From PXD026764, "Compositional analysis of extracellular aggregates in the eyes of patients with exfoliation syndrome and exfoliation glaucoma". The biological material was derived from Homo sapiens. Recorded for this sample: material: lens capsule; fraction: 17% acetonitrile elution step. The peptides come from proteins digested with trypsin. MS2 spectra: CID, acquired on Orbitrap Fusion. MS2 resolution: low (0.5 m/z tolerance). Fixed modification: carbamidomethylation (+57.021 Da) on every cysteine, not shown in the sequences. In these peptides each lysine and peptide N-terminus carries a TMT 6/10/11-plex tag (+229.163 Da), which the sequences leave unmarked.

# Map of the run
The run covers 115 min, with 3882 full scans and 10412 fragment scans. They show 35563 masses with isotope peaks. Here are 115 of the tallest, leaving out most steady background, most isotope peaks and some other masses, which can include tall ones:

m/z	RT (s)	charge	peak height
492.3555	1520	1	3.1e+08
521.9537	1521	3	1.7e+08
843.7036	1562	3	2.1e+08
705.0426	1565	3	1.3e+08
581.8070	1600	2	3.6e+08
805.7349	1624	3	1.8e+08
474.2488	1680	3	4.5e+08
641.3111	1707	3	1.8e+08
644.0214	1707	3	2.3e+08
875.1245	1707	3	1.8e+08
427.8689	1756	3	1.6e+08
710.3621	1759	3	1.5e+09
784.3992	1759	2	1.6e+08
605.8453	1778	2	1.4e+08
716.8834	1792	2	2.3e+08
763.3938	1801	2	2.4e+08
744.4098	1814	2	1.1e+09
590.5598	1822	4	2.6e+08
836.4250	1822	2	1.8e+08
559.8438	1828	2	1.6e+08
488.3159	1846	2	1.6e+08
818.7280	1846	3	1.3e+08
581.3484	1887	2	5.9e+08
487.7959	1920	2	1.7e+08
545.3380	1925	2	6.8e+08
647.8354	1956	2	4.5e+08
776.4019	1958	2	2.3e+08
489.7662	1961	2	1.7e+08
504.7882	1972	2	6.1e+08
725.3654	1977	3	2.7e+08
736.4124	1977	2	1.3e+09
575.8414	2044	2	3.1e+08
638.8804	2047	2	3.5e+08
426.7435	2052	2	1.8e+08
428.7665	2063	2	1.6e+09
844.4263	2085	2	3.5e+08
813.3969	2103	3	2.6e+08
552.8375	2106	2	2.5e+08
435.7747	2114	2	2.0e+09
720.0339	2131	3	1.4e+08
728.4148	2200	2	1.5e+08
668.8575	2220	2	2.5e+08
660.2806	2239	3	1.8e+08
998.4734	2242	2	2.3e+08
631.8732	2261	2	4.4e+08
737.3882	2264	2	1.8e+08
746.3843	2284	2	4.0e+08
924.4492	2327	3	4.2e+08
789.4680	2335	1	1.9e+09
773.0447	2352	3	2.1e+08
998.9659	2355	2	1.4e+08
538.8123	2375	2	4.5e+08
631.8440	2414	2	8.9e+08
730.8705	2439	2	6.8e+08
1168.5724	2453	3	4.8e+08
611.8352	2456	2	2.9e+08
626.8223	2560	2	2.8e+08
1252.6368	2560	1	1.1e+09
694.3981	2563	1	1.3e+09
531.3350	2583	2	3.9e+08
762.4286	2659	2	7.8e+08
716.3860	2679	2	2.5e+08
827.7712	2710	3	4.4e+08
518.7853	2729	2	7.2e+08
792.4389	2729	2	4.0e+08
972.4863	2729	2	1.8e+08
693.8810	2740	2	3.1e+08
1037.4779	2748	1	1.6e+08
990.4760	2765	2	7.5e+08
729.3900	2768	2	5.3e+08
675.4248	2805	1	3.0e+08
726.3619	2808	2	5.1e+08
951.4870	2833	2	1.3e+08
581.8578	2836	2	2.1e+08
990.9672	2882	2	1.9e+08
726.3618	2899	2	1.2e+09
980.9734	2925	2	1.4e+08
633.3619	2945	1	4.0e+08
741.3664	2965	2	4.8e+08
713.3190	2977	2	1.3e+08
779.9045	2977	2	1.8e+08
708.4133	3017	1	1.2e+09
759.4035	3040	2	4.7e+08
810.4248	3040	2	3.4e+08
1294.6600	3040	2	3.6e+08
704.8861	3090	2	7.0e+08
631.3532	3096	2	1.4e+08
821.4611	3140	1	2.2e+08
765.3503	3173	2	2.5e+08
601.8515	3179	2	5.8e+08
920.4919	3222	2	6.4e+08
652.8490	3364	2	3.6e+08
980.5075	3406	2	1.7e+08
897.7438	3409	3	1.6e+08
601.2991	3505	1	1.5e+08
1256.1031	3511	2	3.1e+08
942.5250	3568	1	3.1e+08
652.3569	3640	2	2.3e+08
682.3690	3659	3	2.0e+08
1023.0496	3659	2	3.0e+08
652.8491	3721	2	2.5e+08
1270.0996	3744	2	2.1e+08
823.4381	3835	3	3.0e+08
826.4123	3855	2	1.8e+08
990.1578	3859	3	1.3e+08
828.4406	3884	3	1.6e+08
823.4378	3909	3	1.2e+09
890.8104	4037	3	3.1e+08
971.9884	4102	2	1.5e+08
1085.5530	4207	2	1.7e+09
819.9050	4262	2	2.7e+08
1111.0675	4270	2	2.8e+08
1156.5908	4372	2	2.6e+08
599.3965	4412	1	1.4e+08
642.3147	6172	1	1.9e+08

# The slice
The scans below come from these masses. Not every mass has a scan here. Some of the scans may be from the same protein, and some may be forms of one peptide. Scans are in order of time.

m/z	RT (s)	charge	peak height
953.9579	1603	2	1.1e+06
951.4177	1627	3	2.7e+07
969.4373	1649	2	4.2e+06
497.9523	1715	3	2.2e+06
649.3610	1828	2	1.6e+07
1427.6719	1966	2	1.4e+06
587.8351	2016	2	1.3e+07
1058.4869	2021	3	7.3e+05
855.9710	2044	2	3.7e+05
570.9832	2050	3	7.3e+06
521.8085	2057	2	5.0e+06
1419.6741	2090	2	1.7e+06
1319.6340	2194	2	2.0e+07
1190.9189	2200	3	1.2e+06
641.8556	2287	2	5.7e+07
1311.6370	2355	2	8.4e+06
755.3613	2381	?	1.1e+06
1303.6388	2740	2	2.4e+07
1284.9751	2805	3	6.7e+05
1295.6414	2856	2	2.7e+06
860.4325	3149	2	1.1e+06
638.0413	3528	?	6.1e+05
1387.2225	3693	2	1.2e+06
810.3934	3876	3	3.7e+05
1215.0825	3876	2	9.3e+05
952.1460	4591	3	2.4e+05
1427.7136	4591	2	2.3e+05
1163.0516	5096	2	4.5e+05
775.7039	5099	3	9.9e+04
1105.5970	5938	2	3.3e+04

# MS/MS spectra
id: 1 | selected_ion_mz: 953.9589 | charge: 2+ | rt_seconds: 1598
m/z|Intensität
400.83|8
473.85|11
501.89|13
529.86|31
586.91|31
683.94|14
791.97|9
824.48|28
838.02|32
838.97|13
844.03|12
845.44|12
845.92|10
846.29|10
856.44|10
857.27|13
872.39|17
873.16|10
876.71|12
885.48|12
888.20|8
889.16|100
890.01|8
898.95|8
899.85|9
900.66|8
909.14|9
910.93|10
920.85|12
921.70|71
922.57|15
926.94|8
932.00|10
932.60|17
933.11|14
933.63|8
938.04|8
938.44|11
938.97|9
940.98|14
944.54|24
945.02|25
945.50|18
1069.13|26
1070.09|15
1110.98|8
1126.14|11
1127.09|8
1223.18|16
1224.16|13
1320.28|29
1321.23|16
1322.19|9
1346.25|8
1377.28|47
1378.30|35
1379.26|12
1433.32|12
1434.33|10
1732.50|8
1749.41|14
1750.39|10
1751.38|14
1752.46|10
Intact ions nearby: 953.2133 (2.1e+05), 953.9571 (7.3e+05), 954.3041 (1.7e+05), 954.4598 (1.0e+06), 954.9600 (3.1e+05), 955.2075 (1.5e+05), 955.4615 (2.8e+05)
Labelled peaks: 473.85 -> y4, 1069.13 -> y11, 1126.14 -> y12, 1223.18 -> y13, 1320.28 -> y14, 1377.28 -> y15, 400.83 -> b2, 529.86 -> b3, 586.91 -> b4, 683.94 -> b5, 838.02 -> b7, 1346.25 -> b13, 1433.32 -> b14, 1732.50 -> b17, 938.04 -> y10-H2O, 933.11 -> b8-H2O, 501.89 -> a3, 944.54 -> p-H2O(2+), 838.97 -> b7 13C, 1070.09 -> y11 13C, 1127.09 -> y12 13C, 1224.16 -> y13 13C, 1321.23 -> y14 13C, 1378.30 -> y15 13C, 1434.33 -> b14 13C
Ranking: {"GNEGPPGP(+15.99)P(+15.99)GPAGSP(+15.99)GER": "speculative", "GNEGPP(+15.99)GPP(+15.99)GPAGSP(+15.99)GER": "speculative"}
The doubt is over which residue is modified.

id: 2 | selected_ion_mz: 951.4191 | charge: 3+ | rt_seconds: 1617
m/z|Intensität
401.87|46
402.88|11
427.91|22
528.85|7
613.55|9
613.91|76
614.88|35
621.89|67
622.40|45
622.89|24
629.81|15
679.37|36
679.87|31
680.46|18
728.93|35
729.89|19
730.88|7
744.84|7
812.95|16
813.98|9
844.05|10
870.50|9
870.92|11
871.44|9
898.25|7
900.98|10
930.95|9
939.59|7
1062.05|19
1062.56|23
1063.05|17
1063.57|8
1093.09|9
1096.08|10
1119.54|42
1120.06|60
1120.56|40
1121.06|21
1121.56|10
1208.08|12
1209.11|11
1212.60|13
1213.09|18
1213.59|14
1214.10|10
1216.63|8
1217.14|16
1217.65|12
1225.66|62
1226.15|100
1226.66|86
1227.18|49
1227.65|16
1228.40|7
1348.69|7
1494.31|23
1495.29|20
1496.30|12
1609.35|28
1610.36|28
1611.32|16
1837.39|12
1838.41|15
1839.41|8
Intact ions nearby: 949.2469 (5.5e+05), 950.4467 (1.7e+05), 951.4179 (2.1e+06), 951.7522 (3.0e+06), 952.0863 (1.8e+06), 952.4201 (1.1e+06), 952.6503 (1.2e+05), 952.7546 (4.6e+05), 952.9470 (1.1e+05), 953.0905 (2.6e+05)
Labelled peaks: none
Ranking: no confident match

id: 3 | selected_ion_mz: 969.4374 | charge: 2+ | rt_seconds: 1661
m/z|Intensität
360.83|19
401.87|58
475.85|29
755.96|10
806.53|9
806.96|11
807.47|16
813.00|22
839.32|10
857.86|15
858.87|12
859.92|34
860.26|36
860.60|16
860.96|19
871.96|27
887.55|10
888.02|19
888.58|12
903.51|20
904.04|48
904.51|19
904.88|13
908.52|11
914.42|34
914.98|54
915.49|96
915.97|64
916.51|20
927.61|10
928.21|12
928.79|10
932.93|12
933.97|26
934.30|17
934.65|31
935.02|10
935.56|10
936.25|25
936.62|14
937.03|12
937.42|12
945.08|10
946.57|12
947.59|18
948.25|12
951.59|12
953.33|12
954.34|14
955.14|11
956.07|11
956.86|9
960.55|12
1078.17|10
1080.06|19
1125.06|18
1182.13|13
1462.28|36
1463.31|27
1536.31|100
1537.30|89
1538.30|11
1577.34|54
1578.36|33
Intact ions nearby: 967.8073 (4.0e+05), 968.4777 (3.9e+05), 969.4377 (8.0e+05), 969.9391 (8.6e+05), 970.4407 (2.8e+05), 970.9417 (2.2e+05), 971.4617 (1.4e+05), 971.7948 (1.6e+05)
Labelled peaks: none
Ranking: none found

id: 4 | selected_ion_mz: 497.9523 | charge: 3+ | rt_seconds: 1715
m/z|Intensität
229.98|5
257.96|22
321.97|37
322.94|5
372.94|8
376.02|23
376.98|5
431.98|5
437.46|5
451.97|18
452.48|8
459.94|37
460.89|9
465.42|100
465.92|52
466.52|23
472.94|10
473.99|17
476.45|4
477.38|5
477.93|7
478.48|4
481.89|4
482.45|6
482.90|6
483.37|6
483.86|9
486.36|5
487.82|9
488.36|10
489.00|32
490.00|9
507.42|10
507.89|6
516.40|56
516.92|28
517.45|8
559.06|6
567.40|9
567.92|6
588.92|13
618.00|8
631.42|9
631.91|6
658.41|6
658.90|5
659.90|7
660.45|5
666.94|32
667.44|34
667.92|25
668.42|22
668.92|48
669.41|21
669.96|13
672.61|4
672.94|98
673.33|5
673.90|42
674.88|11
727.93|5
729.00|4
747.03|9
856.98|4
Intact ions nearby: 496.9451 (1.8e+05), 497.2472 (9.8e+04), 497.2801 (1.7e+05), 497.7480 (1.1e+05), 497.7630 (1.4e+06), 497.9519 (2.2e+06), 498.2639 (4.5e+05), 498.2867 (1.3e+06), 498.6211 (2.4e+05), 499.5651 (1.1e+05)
Labelled peaks: none
Ranking: no confident match

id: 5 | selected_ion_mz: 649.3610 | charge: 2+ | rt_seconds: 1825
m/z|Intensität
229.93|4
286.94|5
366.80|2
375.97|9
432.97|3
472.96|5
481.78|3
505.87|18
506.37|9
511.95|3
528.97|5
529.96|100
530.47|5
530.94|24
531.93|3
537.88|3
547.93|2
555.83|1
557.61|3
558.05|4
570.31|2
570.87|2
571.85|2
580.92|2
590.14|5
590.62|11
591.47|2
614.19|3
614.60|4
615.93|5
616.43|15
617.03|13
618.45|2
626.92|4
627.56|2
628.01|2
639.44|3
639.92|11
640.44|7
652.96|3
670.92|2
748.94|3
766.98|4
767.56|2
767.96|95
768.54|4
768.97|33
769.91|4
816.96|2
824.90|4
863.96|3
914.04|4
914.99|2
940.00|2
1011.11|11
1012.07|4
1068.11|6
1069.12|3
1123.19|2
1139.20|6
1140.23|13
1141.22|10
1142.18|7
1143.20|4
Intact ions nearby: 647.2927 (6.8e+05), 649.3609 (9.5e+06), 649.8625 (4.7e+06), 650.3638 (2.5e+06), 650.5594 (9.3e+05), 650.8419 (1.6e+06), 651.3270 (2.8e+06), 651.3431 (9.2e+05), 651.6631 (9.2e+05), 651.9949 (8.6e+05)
Labelled peaks: 375.97 -> y1, 472.96 -> y2, 529.96 -> y3, 816.96 -> y6, 914.04 -> y7, 1011.11 -> y8, 505.87 -> y8(2+), 286.94 -> b1, 537.88 -> b4, 652.96 -> b5, 767.96 -> b6, 511.95 -> y3-H2O, 639.92 -> p-H2O(2+), 914.99 -> y7 13C, 1012.07 -> y8 13C
Ranking: {"GPPGDDGPK": "good"}

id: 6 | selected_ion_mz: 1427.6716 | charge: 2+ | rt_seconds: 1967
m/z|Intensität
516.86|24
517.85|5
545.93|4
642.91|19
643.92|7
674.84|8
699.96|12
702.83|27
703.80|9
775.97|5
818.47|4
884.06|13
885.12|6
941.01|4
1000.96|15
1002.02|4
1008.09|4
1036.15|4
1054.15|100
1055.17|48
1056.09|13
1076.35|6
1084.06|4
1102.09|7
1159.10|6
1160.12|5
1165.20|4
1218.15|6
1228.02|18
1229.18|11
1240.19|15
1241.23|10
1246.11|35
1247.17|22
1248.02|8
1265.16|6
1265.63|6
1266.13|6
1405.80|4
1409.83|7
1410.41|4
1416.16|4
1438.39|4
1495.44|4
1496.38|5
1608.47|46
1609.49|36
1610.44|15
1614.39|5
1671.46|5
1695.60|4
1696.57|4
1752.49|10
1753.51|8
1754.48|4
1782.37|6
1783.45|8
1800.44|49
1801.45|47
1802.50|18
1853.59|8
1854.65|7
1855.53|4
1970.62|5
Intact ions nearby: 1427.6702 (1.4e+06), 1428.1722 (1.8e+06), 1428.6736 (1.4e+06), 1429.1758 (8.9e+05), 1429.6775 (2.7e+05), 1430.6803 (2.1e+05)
Labelled peaks: 642.91 -> y4, 699.96 -> y5, 884.06 -> y7, 1054.15 -> y9, 1240.19 -> y11, 1438.39 -> y13, 1608.47 -> y15, 1695.60 -> y16, 1752.49 -> y17, 1853.59 -> y18, 1076.35 -> y21(2+), 516.86 -> b3, 702.83 -> b5, 1000.96 -> b8, 1102.09 -> b9, 1159.10 -> b10, 1246.11 -> b11, 1416.16 -> b13, 1614.39 -> b15, 1671.46 -> b16, 1800.44 -> b17, 1970.62 -> b19, 1036.15 -> y9-H2O, 1165.20 -> y10-H2O, 1084.06 -> b9-H2O, 1496.38 -> b14-NH3, 1782.37 -> b17-H2O, 1783.45 -> b17-NH3, 674.84 -> a5, 1218.15 -> a11, 517.85 -> b3 13C, 643.92 -> y4 13C, 703.80 -> b5 13C, 885.12 -> y7 13C, 1002.02 -> b8 13C, 1055.17 -> y9 13C, 1160.12 -> b10 13C, 1241.23 -> y11 13C, 1247.17 -> b11 13C, 1609.49 -> y15 13C, 1696.57 -> y16 13C, 1753.51 -> y17 13C, 1801.45 -> b17 13C, 1854.65 -> y18 13C
Ranking: {"GDDGEP(+15.99)GQTGSP(+15.99)GPTGEP(+15.99)GPSGPP(+15.99)GK": "fair"}

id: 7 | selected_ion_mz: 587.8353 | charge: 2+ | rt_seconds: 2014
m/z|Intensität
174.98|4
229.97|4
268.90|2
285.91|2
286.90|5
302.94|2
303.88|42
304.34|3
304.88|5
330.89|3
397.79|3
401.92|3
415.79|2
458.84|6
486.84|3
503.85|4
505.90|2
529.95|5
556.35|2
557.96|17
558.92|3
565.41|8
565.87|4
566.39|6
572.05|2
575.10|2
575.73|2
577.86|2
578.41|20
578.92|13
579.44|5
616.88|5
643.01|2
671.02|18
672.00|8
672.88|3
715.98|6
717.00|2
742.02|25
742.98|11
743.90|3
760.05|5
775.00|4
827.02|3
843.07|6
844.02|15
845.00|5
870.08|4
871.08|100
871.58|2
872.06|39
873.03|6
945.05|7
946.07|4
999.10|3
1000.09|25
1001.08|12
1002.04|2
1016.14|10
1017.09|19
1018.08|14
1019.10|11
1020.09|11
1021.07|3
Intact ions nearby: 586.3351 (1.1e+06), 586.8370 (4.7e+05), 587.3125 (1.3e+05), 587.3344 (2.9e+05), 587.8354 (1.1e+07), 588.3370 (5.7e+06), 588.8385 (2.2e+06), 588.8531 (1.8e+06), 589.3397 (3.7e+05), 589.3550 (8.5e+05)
Labelled peaks: 303.88 -> y2, 503.85 -> y4, 616.88 -> y5, 715.98 -> y6, 844.02 -> y7, 330.89 -> b1, 458.84 -> b2, 557.96 -> b3, 671.02 -> b4, 742.02 -> b5, 871.08 -> b6, 1000.09 -> b7, 415.79 -> y3-NH3, 486.84 -> y4-NH3, 827.02 -> y7-NH3, 529.95 -> a3, 643.01 -> a4, 578.41 -> p-H2O(2+), 558.92 -> b3 13C, 672.00 -> b4 13C, 717.00 -> y6 13C, 742.98 -> b5 13C, 845.00 -> y7 13C, 1001.08 -> b7 13C
Ranking: {"TQVLAEER": "firm"}

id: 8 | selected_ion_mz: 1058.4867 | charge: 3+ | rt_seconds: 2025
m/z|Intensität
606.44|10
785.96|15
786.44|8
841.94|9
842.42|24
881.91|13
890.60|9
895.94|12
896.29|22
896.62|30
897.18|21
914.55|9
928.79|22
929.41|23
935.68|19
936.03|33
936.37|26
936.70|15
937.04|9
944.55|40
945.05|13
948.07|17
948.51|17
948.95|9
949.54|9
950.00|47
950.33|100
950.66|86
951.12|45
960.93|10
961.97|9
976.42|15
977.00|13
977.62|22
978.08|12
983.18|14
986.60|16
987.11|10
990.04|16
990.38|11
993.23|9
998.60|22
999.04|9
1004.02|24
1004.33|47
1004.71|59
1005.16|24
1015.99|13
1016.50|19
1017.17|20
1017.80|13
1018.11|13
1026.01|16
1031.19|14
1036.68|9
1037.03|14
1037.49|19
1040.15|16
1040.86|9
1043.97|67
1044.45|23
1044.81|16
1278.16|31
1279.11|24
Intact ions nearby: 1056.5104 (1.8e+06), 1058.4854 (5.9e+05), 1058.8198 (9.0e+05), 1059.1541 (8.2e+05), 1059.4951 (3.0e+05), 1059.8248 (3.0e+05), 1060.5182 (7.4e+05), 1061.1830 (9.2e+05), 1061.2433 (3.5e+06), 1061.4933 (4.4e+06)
Labelled peaks: none
Ranking: no confident match

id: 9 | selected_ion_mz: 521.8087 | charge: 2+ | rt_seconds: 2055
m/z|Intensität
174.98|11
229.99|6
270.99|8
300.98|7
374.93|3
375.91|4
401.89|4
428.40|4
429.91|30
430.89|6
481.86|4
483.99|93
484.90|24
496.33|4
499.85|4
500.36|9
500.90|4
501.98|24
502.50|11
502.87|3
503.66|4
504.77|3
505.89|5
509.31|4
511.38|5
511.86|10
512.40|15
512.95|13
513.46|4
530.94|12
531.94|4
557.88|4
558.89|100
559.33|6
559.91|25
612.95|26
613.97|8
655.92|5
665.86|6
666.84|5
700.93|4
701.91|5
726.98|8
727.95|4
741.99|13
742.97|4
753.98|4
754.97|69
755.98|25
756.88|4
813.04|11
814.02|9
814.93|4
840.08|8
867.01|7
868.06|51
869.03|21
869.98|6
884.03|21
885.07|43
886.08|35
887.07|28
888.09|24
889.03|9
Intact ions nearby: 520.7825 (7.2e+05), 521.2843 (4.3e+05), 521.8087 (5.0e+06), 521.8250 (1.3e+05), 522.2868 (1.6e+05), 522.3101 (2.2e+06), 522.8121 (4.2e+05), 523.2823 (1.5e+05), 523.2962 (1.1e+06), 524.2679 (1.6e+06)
Labelled peaks: 174.98 -> y1, 483.99 -> y4, 612.95 -> y5, 741.99 -> y6, 300.98 -> b1, 429.91 -> b2, 558.89 -> b3, 655.92 -> b4, 754.97 -> b5, 868.06 -> b6, 401.89 -> a2, 530.94 -> a3, 512.40 -> p-H2O(2+), 430.89 -> b2 13C, 484.90 -> y4 13C, 613.97 -> y5 13C, 742.97 -> y6 13C, 755.98 -> b5 13C, 869.03 -> b6 13C
Ranking: {"AEEPVLR": "good"}

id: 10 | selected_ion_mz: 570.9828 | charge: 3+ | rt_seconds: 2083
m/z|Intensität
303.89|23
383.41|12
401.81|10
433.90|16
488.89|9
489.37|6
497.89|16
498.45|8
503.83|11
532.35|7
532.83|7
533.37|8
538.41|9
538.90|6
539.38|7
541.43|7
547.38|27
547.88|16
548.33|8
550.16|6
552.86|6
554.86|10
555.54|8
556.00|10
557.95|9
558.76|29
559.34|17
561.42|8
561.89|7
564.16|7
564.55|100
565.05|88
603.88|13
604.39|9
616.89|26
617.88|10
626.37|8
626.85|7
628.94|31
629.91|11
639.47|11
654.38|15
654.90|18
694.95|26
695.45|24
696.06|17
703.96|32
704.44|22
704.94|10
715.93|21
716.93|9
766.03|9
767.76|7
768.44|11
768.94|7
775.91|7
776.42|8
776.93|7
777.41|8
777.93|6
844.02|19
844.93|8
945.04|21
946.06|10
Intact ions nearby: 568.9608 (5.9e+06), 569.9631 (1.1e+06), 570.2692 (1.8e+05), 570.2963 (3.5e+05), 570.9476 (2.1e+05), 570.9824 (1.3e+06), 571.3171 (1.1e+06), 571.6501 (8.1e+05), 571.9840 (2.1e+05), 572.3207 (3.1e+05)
Against scan 7, this peptide measures about 536.27 Da heavier. Recurring here: that scan's y2, y4, y5, y6 and y7.
Labelled peaks: 303.89 -> y2, 503.83 -> y4, 616.89 -> y5, 715.93 -> y6, 844.02 -> y7, 945.04 -> y8, 541.43 -> y9(2+), 557.95 -> b4, 628.94 -> b5, 766.03 -> b6, 383.41 -> b6(2+), 433.90 -> b7(2+), 497.89 -> b8(2+), 547.38 -> b9(2+), 603.88 -> b10(2+), 639.47 -> b11(2+), 703.96 -> b12(2+), 768.44 -> b13(2+), 532.35 -> y9-H2O(2+), 564.55 -> p-H2O(3+), 617.88 -> y5 13C, 629.91 -> b5 13C, 716.93 -> y6 13C, 844.93 -> y7 13C, 946.06 -> y8 13C
Ranking: {"AGVTAHTQVLAEER": "firm"}

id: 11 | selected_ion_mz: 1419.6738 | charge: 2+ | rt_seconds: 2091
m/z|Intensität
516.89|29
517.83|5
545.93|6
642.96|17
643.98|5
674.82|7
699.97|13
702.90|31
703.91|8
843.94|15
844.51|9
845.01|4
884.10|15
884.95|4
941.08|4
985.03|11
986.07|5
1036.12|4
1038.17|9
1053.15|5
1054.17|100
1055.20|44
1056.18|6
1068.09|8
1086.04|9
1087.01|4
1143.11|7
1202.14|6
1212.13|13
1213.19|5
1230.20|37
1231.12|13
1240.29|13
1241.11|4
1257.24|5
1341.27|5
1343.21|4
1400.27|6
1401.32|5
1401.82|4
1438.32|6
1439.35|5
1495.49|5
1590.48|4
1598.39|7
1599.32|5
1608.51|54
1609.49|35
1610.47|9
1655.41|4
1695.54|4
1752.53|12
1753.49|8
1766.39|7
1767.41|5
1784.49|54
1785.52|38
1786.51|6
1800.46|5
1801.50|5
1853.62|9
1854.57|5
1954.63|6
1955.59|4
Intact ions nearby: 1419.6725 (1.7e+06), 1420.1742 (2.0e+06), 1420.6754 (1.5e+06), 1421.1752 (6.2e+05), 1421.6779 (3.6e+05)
Labelled peaks: 642.96 -> y4, 699.97 -> y5, 884.10 -> y7, 941.08 -> y8, 1054.17 -> y9, 1240.29 -> y11, 1341.27 -> y12, 1438.32 -> y13, 1495.49 -> y14, 1608.51 -> y15, 1695.54 -> y16, 1752.53 -> y17, 1853.62 -> y18, 516.89 -> b3, 702.90 -> b5, 985.03 -> b8, 1086.04 -> b9, 1143.11 -> b10, 1230.20 -> b11, 1343.21 -> b12, 1400.27 -> b13, 1598.39 -> b15, 1655.41 -> b16, 1784.49 -> b17, 1954.63 -> b19, 1036.12 -> y9-H2O, 1590.48 -> y15-H2O, 1068.09 -> b9-H2O, 1212.13 -> b11-H2O, 1766.39 -> b17-H2O, 674.82 -> a5, 1202.14 -> a11, 517.83 -> b3 13C, 643.98 -> y4 13C, 703.91 -> b5 13C, 884.95 -> y7 13C, 986.07 -> b8 13C, 1055.20 -> y9 13C, 1087.01 -> b9 13C, 1231.12 -> b11 13C, 1241.11 -> y11 13C, 1401.32 -> b13 13C, 1439.35 -> y13 13C, 1599.32 -> b15 13C, 1609.49 -> y15 13C, 1753.49 -> y17 13C, 1785.52 -> b17 13C, 1854.57 -> y18 13C, 1955.59 -> b19 13C
Ranking: {"GDDGEPGQTGSP(+15.99)GPTGEP(+15.99)GPSGPP(+15.99)GK": "fair"}

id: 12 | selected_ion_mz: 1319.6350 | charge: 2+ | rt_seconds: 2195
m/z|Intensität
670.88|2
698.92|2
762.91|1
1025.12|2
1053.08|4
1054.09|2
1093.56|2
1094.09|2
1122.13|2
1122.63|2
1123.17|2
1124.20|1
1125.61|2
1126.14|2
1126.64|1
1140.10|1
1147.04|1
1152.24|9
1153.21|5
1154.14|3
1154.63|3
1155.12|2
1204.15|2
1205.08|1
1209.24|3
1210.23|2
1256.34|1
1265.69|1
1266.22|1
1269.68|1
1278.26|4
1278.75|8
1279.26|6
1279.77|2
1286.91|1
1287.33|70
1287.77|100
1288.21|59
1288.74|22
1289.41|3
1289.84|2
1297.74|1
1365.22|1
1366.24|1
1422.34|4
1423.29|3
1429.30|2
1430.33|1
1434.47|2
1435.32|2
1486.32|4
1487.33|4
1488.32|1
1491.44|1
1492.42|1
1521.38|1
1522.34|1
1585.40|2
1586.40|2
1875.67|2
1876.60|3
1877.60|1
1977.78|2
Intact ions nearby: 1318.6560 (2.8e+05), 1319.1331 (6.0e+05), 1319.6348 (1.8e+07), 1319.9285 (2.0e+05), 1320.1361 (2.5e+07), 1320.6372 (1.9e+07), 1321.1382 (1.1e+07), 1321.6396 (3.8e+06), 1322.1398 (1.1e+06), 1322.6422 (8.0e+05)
Labelled peaks: 1486.32 -> y15, 1125.61 -> y23(2+), 1053.08 -> b9, 1152.24 -> b10, 1209.24 -> b11, 1434.47 -> b13, 1875.67 -> b18, 1278.26 -> a12, 1054.09 -> b9 13C, 1153.21 -> b10 13C, 1210.23 -> b11 13C, 1435.32 -> b13 13C, 1487.33 -> y15 13C, 1876.60 -> b18 13C
Ranking: {"TGP(+15.99)P(+15.99)GP(+15.99)P(+15.99)GVVGPQGPTGETGPM(+15.99)GER": "speculative", "TGP(+15.99)P(+15.99)GP(+15.99)P(+15.99)GVVGPQGPTGETGP(+15.99)MGER": "speculative"}
The doubt is over which residue is modified.

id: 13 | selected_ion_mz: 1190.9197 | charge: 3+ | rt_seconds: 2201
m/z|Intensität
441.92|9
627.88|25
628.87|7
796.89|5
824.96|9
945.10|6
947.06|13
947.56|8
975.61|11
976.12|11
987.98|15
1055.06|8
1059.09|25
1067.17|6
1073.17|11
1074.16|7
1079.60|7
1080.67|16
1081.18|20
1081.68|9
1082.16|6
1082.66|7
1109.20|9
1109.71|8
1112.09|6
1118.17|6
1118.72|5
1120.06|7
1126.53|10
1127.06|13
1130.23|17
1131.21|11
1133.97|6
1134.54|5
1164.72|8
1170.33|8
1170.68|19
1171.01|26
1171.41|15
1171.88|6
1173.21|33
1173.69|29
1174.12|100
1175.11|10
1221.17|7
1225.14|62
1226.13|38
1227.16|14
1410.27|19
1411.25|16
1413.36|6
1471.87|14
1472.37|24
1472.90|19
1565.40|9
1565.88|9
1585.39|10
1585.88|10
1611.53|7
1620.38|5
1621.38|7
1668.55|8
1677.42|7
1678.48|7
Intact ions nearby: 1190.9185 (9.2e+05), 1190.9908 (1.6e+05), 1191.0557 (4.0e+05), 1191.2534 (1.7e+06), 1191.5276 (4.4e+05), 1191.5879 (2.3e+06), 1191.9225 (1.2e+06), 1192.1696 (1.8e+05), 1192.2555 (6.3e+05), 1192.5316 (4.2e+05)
Labelled peaks: 441.92 -> y4, 627.88 -> y6, 1055.06 -> y11, 1112.09 -> y12, 1225.14 -> y13, 1410.27 -> y15, 1620.38 -> y17, 1677.42 -> y18, 1079.60 -> y23(2+), 1585.39 -> y31(2+), 945.10 -> b5, 1073.17 -> b6, 1130.23 -> b7, 1413.36 -> b10, 1611.53 -> b12, 1668.55 -> b13, 947.06 -> b15(2+), 975.61 -> b16(2+), 1081.18 -> b18(2+), 1109.20 -> b19(2+), 1173.21 -> b20(2+), 1472.37 -> b27(2+), 1565.40 -> b29(2+), 1621.38 -> b30(2+), 628.87 -> y6 13C, 1074.16 -> b6 13C, 1131.21 -> b7 13C, 1226.13 -> y13 13C, 1411.25 -> y15 13C, 1678.48 -> y18 13C
Ranking: {"GDKGEQGP(+15.99)P(+15.99)GPTGPQGPIGQP(+15.99)GPSGADGEP(+15.99)GPR": "tentative", "GDKGEQGPP(+15.99)GP(+15.99)TGPQGPIGQP(+15.99)GPSGADGEP(+15.99)GPR": "speculative", "GDKGEQGPP(+15.99)GPTGP(+15.99)QGPIGQP(+15.99)GPSGADGEP(+15.99)GPR": "speculative"}
The doubt is over which residue is modified.

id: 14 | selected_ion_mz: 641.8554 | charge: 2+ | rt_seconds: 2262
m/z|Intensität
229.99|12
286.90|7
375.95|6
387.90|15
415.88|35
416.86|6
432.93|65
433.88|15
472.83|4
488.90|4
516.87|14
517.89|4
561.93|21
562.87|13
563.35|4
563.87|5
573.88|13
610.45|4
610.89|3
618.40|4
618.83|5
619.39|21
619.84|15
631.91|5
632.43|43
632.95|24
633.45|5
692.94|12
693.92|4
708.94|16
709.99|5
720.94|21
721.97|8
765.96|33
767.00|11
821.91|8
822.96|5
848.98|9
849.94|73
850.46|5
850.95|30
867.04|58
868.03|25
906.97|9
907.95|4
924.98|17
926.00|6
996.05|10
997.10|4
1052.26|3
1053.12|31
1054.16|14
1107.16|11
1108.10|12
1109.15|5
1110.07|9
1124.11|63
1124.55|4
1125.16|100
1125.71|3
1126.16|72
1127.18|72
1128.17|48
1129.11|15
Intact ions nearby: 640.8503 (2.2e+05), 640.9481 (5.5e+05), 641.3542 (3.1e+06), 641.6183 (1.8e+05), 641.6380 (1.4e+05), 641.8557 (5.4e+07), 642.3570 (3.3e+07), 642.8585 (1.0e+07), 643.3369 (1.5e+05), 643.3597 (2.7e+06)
Labelled peaks: 375.95 -> y1, 432.93 -> y2, 561.93 -> y3, 708.94 -> y4, 765.96 -> y5, 867.04 -> y6, 996.05 -> y7, 286.90 -> b1, 415.88 -> b2, 516.87 -> b3, 573.88 -> b4, 720.94 -> b5, 849.94 -> b6, 906.97 -> b7, 848.98 -> y6-H2O, 387.90 -> a2, 488.90 -> a3, 632.43 -> p-H2O(2+), 416.86 -> b2 13C, 517.89 -> b3 13C, 709.99 -> y4 13C, 721.97 -> b5 13C, 767.00 -> y5 13C, 868.03 -> y6 13C, 907.95 -> b7 13C, 997.10 -> y7 13C
Ranking: {"GETGFQ(+0.98)GK": "firm"}

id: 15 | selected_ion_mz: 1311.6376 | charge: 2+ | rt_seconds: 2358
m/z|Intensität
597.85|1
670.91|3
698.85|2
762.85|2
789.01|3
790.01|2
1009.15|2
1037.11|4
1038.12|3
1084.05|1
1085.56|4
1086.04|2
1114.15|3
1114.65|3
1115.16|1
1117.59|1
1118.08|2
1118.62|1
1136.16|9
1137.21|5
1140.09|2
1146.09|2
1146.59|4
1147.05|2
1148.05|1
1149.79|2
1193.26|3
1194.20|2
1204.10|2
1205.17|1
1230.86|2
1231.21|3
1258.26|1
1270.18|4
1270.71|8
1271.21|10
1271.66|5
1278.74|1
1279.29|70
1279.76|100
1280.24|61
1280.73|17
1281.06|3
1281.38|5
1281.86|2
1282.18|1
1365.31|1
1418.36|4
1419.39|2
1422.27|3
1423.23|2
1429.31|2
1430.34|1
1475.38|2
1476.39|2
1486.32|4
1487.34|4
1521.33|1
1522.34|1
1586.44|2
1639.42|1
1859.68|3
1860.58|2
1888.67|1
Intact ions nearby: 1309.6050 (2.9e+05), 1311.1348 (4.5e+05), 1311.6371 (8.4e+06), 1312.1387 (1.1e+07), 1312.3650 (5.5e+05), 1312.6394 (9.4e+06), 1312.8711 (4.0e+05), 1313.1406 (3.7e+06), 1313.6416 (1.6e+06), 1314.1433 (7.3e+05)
Labelled peaks: 1204.10 -> y12, 1486.32 -> y15, 670.91 -> b5, 1037.11 -> b9, 1136.16 -> b10, 1193.26 -> b11, 1418.36 -> b13, 1859.68 -> b18, 1038.12 -> b9 13C, 1137.21 -> b10 13C, 1205.17 -> y12 13C, 1419.39 -> b13 13C, 1487.34 -> y15 13C, 1860.58 -> b18 13C
Ranking: {"TGP(+15.99)P(+15.99)GPP(+15.99)GVVGPQGPTGETGPM(+15.99)GER": "speculative", "TGP(+15.99)P(+15.99)GPP(+15.99)GVVGPQGPTGETGP(+15.99)MGER": "speculative", "TGPP(+15.99)GP(+15.99)P(+15.99)GVVGPQGPTGETGPM(+15.99)GER": "speculative"}
The doubt is over which residue is modified.

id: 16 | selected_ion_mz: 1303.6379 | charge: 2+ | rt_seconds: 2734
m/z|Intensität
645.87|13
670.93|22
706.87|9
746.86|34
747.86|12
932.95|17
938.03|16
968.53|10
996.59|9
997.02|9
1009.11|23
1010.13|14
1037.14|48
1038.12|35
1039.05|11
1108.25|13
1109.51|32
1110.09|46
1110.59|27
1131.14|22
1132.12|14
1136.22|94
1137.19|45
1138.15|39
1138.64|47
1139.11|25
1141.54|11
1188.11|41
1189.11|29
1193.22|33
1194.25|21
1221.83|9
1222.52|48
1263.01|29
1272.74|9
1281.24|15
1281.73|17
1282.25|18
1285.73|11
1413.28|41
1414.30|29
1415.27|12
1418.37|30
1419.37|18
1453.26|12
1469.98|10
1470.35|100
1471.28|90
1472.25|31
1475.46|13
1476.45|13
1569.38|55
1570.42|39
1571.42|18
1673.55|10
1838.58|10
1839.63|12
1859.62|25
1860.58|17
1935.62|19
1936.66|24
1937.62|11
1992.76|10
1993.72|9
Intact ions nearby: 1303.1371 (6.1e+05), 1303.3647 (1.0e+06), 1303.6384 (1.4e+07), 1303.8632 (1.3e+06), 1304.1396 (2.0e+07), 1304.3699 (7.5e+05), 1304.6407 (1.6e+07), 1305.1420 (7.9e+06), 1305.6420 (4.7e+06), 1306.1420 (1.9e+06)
Labelled peaks: 645.87 -> y6, 746.86 -> y7, 932.95 -> y9, 1131.14 -> y11, 1188.11 -> y12, 1413.28 -> y14, 1470.35 -> y15, 1569.38 -> y16, 1838.58 -> y19, 1935.62 -> y20, 996.59 -> y21(2+), 1110.09 -> y23(2+), 1138.64 -> y24(2+), 670.93 -> b5, 938.03 -> b8, 1037.14 -> b9, 1136.22 -> b10, 1193.22 -> b11, 1418.37 -> b13, 1475.46 -> b14, 1673.55 -> b16, 1859.62 -> b18, 1453.26 -> y15-NH3, 1009.11 -> a9, 1108.25 -> a10, 747.86 -> y7 13C, 1038.12 -> b9 13C, 1132.12 -> y11 13C, 1137.19 -> b10 13C, 1189.11 -> y12 13C, 1194.25 -> b11 13C, 1414.30 -> y14 13C, 1419.37 -> b13 13C, 1471.28 -> y15 13C, 1476.45 -> b14 13C, 1570.42 -> y16 13C, 1839.63 -> y19 13C, 1860.58 -> b18 13C, 1936.66 -> y20 13C
Ranking: {"TGP(+15.99)P(+15.99)GPP(+15.99)GVVGPQGPTGETGPMGER": "fair"}

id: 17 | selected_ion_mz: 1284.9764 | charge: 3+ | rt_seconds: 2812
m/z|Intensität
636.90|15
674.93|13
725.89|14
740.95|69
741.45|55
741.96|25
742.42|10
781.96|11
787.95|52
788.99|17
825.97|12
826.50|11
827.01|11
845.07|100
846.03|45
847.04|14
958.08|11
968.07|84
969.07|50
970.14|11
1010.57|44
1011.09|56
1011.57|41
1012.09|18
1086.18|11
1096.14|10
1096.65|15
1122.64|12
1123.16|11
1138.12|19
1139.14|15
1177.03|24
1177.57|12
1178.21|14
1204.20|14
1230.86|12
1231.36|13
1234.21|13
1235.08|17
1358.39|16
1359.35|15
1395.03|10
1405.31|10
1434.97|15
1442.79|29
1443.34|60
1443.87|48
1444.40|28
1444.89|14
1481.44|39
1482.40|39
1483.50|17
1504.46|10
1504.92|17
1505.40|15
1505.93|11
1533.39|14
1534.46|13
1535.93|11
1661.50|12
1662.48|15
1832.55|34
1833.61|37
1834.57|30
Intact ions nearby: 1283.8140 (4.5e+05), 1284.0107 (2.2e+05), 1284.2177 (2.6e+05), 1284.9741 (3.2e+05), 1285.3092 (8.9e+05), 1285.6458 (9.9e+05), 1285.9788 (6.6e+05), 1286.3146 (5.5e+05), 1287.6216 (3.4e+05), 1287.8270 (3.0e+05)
Labelled peaks: 674.93 -> y4, 787.95 -> y5, 845.07 -> y6, 958.08 -> y7, 1086.18 -> y9, 1481.44 -> y13, 740.95 -> y13(2+), 1011.09 -> y19(2+), 1096.65 -> y21(2+), 1358.39 -> y26(2+), 1443.34 -> y28(2+), 1535.93 -> y30(2+), 781.96 -> b6, 968.07 -> b8, 1138.12 -> b10, 1405.31 -> b13, 1533.39 -> b14, 1661.50 -> b15, 1832.55 -> b17, 1504.92 -> b30(2+), 636.90 -> b5-NH3, 1505.40 -> a14, 788.99 -> y5 13C, 846.03 -> y6 13C, 969.07 -> b8 13C, 1139.14 -> b10 13C, 1482.40 -> y13 13C, 1534.46 -> b14 13C, 1662.48 -> b15 13C, 1833.61 -> b17 13C
Ranking: {"GNVGPQGEP(+15.99)GPP(+15.99)GQQGNP(+15.99)GAQGLP(+15.99)GPQGAIGP(+15.99)P(+15.99)GEK": "speculative"}

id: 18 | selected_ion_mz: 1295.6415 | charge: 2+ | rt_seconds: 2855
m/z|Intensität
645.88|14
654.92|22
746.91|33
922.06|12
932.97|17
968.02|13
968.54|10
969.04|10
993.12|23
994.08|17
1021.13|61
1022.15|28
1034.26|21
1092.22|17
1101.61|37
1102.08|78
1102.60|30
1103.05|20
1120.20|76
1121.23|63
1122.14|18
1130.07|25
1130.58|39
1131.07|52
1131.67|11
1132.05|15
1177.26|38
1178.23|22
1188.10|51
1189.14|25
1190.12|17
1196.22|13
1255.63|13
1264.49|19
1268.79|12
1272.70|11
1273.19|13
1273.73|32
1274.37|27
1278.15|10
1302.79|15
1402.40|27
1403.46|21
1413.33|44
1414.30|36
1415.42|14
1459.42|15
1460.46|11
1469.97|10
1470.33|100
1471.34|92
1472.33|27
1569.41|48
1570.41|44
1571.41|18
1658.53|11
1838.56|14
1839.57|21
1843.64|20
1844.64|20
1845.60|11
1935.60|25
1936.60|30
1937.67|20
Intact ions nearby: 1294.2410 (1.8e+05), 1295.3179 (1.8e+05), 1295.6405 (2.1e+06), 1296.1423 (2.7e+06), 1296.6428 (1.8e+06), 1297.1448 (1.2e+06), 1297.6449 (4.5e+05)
Labelled peaks: 645.88 -> y6, 746.91 -> y7, 932.97 -> y9, 1131.07 -> y11, 1188.10 -> y12, 1413.33 -> y14, 1470.33 -> y15, 1569.41 -> y16, 1838.56 -> y19, 1935.60 -> y20, 968.02 -> y20(2+), 1101.61 -> y23(2+), 1130.58 -> y24(2+), 654.92 -> b5, 922.06 -> b8, 1021.13 -> b9, 1120.20 -> b10, 1177.26 -> b11, 1274.37 -> b12, 1402.40 -> b13, 1459.42 -> b14, 1843.64 -> b18, 993.12 -> a9, 1092.22 -> a10, 1022.15 -> b9 13C, 1121.23 -> b10 13C, 1178.23 -> b11 13C, 1189.14 -> y12 13C, 1403.46 -> b13 13C, 1414.30 -> y14 13C, 1460.46 -> b14 13C, 1471.34 -> y15 13C, 1570.41 -> y16 13C, 1844.64 -> b18 13C, 1936.60 -> y20 13C
Ranking: {"TGPP(+15.99)GPP(+15.99)GVVGPQGPTGETGPMGER": "fair"}

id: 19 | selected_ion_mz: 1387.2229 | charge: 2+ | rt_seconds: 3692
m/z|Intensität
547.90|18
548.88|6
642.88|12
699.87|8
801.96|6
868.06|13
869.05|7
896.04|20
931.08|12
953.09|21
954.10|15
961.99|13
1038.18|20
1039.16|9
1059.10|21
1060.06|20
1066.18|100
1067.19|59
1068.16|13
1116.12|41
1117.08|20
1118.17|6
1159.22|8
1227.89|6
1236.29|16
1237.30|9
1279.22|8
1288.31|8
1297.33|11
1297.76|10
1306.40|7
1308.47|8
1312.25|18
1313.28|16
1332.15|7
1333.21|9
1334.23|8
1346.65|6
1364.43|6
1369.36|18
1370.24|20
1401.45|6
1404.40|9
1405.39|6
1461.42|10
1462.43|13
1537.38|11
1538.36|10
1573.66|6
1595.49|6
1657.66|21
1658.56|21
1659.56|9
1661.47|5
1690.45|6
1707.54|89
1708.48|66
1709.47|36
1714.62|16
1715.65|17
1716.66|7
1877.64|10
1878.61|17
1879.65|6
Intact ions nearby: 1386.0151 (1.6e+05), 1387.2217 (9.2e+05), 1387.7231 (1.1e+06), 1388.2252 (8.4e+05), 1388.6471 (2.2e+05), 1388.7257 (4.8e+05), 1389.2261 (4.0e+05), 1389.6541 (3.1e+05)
Labelled peaks: 547.90 -> y3, 961.99 -> y7, 1059.10 -> y8, 1116.12 -> y9, 1312.25 -> y11, 1369.36 -> y12, 1537.38 -> y14, 1707.54 -> y16, 1877.64 -> y18, 642.88 -> b4, 896.04 -> b7, 953.09 -> b8, 1066.18 -> b9, 1236.29 -> b11, 1404.40 -> b13, 1461.42 -> b14, 1657.66 -> b16, 1714.62 -> b17, 1690.45 -> y16-NH3, 868.06 -> a7, 1038.18 -> a9, 548.88 -> y3 13C, 954.10 -> b8 13C, 1067.19 -> b9 13C, 1117.08 -> y9 13C, 1237.30 -> b11 13C, 1313.28 -> y11 13C, 1405.39 -> b13 13C, 1538.36 -> y14 13C, 1658.56 -> b16 13C, 1708.48 -> y16 13C, 1715.65 -> b17 13C
Ranking: {"DGLQGPVGLP(+15.99)GPAGPVGPP(+15.99)GEDGDK": "fair"}

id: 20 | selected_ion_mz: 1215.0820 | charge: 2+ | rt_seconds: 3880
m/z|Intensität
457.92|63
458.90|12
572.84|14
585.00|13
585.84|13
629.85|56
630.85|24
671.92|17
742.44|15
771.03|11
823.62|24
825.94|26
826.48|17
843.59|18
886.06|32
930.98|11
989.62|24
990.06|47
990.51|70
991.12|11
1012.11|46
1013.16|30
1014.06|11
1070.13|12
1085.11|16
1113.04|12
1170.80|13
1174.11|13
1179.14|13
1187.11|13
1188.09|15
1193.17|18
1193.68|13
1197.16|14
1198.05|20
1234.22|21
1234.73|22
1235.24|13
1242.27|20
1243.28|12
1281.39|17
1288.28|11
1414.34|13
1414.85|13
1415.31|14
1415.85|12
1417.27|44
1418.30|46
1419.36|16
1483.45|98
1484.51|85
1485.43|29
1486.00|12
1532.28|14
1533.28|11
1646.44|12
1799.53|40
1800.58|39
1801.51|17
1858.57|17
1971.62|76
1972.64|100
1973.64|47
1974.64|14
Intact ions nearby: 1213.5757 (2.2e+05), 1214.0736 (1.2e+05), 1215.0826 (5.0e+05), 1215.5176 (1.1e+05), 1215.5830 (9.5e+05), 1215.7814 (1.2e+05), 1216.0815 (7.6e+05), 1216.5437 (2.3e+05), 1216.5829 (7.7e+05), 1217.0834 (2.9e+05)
Labelled peaks: 629.85 -> y5, 930.98 -> y7, 1187.11 -> y9, 1417.27 -> y11, 1532.28 -> y12, 1971.62 -> y16, 457.92 -> b2, 1012.11 -> b7, 1242.27 -> b9, 1799.53 -> b13, 458.90 -> b2 13C, 630.85 -> y5 13C, 1013.16 -> b7 13C, 1243.28 -> b9 13C, 1418.30 -> y11 13C, 1533.28 -> y12 13C, 1800.58 -> b13 13C, 1972.64 -> y16 13C
Ranking: {"LDPQTLDTEQQWDTPCPR": "good"}

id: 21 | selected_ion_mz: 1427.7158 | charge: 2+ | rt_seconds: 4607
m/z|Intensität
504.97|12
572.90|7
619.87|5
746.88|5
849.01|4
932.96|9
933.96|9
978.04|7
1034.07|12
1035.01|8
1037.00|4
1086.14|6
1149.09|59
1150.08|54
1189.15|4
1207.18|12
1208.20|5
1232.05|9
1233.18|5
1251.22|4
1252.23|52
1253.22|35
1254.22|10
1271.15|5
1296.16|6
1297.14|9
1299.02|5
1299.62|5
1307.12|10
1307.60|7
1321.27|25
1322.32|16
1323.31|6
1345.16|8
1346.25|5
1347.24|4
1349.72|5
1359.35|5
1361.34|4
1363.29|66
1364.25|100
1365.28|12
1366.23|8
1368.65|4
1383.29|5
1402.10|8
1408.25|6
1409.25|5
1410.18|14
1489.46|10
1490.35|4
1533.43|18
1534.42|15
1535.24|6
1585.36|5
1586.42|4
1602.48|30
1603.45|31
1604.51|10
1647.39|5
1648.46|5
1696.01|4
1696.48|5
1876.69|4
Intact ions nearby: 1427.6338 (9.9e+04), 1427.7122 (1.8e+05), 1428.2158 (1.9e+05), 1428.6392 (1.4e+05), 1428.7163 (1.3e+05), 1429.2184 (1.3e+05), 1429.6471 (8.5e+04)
Labelled peaks: 504.97 -> y2, 619.87 -> y3, 1252.23 -> y8, 1533.43 -> y11, 1647.39 -> y12, 1876.69 -> y14, 572.90 -> b3, 849.01 -> b5, 1207.18 -> b8, 1321.27 -> b9, 1489.46 -> b11, 1602.48 -> b12, 1189.15 -> b8-H2O, 1585.36 -> b12-NH3, 1208.20 -> b8 13C, 1253.22 -> y8 13C, 1322.32 -> b9 13C, 1490.35 -> b11 13C, 1534.42 -> y11 13C, 1586.42 -> b12-NH3 13C, 1603.45 -> b12 13C, 1648.46 -> y12 13C
Ranking: {"EVDYLETQNPALPCVEFDEK": "good"}

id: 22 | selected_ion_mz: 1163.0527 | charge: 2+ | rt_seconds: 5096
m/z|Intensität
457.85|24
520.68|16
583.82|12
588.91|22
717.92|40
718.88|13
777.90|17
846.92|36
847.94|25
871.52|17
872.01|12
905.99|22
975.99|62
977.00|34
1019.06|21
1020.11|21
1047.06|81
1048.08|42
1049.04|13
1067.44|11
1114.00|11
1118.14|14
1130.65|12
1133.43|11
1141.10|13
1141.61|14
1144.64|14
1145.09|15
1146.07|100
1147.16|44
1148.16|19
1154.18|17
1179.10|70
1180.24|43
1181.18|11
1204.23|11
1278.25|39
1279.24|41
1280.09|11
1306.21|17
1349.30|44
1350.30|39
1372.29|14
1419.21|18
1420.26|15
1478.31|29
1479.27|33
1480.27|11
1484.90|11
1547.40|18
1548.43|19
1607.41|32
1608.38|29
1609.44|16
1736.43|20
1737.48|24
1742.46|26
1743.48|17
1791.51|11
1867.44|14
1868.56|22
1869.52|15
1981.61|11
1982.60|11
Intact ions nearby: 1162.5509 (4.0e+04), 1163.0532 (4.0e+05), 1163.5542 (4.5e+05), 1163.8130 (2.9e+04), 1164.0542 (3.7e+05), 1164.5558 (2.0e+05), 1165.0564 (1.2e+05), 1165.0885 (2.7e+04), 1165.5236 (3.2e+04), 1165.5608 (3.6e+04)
Labelled peaks: 777.90 -> y6, 905.99 -> y7, 1179.10 -> y9, 1278.25 -> y10, 1349.30 -> y11, 1478.31 -> y12, 1607.41 -> y13, 1736.43 -> y14, 1867.44 -> y15, 457.85 -> b2, 588.91 -> b3, 717.92 -> b4, 846.92 -> b5, 975.99 -> b6, 1047.06 -> b7, 1146.07 -> b8, 1306.21 -> b9, 1419.21 -> b10, 1547.40 -> b11, 1791.51 -> b13, 1118.14 -> a8, 1019.06 -> y8 or a7, 718.88 -> b4 13C, 847.94 -> b5 13C, 977.00 -> b6 13C, 1048.08 -> b7 13C, 1147.16 -> b8 13C, 1180.24 -> y9 13C, 1350.30 -> y11 13C, 1420.26 -> b10 13C, 1479.27 -> y12 13C, 1548.43 -> b11 13C, 1608.38 -> y13 13C, 1737.48 -> y14 13C
Ranking: {"DLMEEEAVCLQMLEETR": "firm"}

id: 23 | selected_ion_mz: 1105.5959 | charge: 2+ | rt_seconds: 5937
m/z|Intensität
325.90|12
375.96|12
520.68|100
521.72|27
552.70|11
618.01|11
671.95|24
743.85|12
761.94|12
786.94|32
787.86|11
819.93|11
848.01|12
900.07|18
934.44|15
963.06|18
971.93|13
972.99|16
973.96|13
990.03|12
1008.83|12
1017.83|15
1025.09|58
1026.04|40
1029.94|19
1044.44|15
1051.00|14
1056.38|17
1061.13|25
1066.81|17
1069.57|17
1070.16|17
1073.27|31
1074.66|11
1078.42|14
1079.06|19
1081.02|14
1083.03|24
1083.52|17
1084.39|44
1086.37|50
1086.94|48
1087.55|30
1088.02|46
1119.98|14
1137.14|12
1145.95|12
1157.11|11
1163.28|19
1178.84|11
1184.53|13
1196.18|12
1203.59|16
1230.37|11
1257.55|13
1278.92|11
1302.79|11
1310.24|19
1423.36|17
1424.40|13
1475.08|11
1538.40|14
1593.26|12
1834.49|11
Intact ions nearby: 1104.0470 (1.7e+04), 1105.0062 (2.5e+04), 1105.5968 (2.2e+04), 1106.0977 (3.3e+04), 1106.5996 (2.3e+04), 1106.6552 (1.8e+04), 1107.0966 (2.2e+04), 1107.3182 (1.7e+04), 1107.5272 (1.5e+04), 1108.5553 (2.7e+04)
Labelled peaks: 375.96 -> y1, 618.01 -> y3, 963.06 -> y6, 1163.28 -> y8, 1310.24 -> y9, 1423.36 -> y10, 1538.40 -> y11, 671.95 -> b4, 786.94 -> b5, 900.07 -> b6, 1834.49 -> b14, 787.86 -> b5 13C, 1424.40 -> y10 13C
Ranking: {"DLVDDIFTVTEDEIK": "good"}

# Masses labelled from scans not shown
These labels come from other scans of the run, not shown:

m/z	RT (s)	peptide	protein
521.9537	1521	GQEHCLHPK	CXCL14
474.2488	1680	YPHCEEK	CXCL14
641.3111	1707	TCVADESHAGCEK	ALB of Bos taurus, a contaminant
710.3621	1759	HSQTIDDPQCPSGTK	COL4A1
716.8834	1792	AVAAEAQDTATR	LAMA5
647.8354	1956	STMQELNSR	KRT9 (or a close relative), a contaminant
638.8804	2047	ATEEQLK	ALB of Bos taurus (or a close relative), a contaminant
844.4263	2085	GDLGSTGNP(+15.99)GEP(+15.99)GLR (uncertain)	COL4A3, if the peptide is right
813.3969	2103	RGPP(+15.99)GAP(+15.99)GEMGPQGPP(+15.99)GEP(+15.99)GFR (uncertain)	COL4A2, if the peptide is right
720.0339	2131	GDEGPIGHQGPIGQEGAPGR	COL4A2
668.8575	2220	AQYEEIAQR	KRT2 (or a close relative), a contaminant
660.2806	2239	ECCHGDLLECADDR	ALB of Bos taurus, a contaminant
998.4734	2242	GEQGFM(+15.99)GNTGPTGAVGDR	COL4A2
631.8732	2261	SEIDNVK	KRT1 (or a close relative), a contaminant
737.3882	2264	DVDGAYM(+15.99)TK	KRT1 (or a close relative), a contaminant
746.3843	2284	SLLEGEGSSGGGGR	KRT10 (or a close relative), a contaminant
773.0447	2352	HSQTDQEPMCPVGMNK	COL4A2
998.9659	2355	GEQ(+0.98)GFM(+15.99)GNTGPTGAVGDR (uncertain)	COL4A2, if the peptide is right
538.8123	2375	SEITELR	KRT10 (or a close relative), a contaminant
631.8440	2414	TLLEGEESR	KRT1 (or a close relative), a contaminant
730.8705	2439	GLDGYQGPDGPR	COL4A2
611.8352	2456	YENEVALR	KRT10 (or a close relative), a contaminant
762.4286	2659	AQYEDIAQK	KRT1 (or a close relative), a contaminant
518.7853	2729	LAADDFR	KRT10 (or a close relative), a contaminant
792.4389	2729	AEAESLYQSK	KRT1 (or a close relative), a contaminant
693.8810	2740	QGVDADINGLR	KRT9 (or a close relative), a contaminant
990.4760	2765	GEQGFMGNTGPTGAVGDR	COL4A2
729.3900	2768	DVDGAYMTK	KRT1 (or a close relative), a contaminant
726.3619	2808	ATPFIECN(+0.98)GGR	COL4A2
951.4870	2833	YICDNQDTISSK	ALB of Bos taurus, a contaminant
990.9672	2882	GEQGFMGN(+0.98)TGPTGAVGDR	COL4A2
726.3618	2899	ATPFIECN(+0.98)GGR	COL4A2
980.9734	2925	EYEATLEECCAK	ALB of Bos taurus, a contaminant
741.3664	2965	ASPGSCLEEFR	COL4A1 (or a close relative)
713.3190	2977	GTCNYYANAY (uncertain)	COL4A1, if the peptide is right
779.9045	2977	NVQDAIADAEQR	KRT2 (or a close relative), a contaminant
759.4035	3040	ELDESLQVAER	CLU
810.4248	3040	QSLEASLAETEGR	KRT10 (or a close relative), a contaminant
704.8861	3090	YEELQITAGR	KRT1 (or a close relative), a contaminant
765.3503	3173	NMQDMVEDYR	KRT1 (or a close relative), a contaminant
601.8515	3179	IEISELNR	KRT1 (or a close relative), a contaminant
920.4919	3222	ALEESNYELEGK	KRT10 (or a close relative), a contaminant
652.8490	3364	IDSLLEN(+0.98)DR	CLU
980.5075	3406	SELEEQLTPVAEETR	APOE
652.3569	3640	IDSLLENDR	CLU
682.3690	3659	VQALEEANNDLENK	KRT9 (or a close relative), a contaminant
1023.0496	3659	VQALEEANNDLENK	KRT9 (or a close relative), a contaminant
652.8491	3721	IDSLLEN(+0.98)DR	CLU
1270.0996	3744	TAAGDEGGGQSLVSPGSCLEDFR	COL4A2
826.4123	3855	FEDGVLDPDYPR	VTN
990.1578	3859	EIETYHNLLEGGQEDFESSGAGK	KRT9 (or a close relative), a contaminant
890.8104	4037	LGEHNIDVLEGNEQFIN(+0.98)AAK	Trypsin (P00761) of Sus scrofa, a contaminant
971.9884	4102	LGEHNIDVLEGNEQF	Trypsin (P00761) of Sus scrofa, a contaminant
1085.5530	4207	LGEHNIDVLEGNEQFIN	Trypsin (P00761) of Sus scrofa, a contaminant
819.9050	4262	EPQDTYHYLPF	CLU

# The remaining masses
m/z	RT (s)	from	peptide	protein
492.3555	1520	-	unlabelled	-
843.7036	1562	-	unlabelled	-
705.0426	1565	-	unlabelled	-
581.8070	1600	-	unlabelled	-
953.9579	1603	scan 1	GNEGPPGP(+15.99)P(+15.99)GPAGSP(+15.99)GER (only a guess)	COL5A1, if the peptide is right
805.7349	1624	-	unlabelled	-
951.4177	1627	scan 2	unlabelled	-
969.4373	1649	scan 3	unlabelled	-
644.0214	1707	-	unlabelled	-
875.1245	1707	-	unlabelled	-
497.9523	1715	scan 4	unlabelled	-
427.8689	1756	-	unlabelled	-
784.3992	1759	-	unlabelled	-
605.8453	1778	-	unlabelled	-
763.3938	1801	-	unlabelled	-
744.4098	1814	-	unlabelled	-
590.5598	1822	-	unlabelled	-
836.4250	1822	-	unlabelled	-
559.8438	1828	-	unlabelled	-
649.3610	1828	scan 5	GPPGDDGPK	COL5A1 (or a close relative)
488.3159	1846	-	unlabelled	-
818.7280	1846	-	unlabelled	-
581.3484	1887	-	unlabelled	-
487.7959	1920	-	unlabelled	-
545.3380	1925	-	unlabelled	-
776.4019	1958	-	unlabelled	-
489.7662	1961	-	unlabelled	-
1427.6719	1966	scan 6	GDDGEP(+15.99)GQTGSP(+15.99)GPTGEP(+15.99)GPSGPP(+15.99)GK (uncertain)	COL5A1, if the peptide is right
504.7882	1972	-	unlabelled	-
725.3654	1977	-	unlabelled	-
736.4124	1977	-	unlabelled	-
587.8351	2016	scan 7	TQVLAEER	SEMA3B
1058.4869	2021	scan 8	unlabelled	-
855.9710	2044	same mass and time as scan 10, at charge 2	AGVTAHTQVLAEER	SEMA3B
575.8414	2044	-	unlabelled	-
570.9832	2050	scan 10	AGVTAHTQVLAEER	SEMA3B
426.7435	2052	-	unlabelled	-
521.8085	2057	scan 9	AEEPVLR	SEMA3B
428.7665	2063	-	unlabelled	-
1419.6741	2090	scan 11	GDDGEPGQTGSP(+15.99)GPTGEP(+15.99)GPSGPP(+15.99)GK (uncertain)	COL5A1, if the peptide is right
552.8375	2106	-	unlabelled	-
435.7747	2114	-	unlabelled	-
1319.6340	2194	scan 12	TGP(+15.99)P(+15.99)GP(+15.99)P(+15.99)GVVGPQGPTGETGPM(+15.99)GER (only a guess)	COL5A1, if the peptide is right
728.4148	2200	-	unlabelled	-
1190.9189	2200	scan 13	GDKGEQGP(+15.99)P(+15.99)GPTGPQGPIGQP(+15.99)GPSGADGEP(+15.99)GPR (only a guess)	COL5A1, if the peptide is right
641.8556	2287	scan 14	GETGFQ(+0.98)GK	COL5A1 (or a close relative)
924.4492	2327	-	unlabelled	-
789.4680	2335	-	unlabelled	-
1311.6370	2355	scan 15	TGP(+15.99)P(+15.99)GPP(+15.99)GVVGPQGPTGETGPM(+15.99)GER (only a guess)	COL5A1, if the peptide is right
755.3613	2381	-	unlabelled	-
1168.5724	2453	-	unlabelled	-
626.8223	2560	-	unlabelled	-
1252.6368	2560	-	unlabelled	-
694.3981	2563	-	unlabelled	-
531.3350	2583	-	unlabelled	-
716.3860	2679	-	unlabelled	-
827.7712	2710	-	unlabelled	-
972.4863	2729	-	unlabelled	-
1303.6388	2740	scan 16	TGP(+15.99)P(+15.99)GPP(+15.99)GVVGPQGPTGETGPMGER (uncertain)	COL5A1, if the peptide is right
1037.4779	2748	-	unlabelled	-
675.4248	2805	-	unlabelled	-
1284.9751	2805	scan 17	GNVGPQGEP(+15.99)GPP(+15.99)GQQGNP(+15.99)GAQGLP(+15.99)GPQGAIGP(+15.99)P(+15.99)GEK (only a guess)	COL5A1, if the peptide is right
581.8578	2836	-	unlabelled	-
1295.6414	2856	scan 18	TGPP(+15.99)GPP(+15.99)GVVGPQGPTGETGPMGER (uncertain)	COL5A1, if the peptide is right
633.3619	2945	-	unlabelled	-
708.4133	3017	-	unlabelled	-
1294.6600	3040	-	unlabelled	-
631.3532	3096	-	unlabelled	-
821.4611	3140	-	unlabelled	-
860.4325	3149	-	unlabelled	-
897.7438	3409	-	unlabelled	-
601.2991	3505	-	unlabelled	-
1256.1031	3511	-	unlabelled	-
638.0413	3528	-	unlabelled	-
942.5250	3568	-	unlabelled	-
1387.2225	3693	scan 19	DGLQGPVGLP(+15.99)GPAGPVGPP(+15.99)GEDGDK (uncertain)	COL5A1, if the peptide is right
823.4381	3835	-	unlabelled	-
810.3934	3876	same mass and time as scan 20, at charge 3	LDPQTLDTEQQWDTPCPR	OLFML3
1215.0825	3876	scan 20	LDPQTLDTEQQWDTPCPR	OLFML3
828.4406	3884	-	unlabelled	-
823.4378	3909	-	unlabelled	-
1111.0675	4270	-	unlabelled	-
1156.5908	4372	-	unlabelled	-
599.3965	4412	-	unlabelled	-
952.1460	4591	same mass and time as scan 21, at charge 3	EVDYLETQNPALPCVEFDEK	OLFML3
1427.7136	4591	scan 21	EVDYLETQNPALPCVEFDEK	OLFML3
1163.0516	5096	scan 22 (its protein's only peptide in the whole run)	DLMEEEAVCLQMLEETR	SLC5A3 (rests on one peptide)
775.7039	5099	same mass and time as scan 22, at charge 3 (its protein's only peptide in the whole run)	DLMEEEAVCLQMLEETR	SLC5A3 (rests on one peptide)
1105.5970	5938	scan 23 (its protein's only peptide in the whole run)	DLVDDIFTVTEDEIK	SRR (rests on one peptide)
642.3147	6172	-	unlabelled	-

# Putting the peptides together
- Scans 5 and 14: 2 peptides of Collagen alpha-1(V) chain (COL5A1, P20908). These scans cover residues 982-989 and 1327-1335 of its 1838 residues. Each could also come from a close relative. Scans 1, 6, 11, 12, 13, 15, 16, 17, 18 and 19 may belong here too.
- Scans 7, 9 and 10: 3 peptides of Semaphorin-3B (SEMA3B, Q13214). These scans cover residues 149-155 and 608-621 of its 749 residues.
- Scans 20 and 21: 2 peptides of Olfactomedin-like protein 3 (OLFML3, Q9NRN5). These scans cover residues 93-112 and 301-318 of its 406 residues.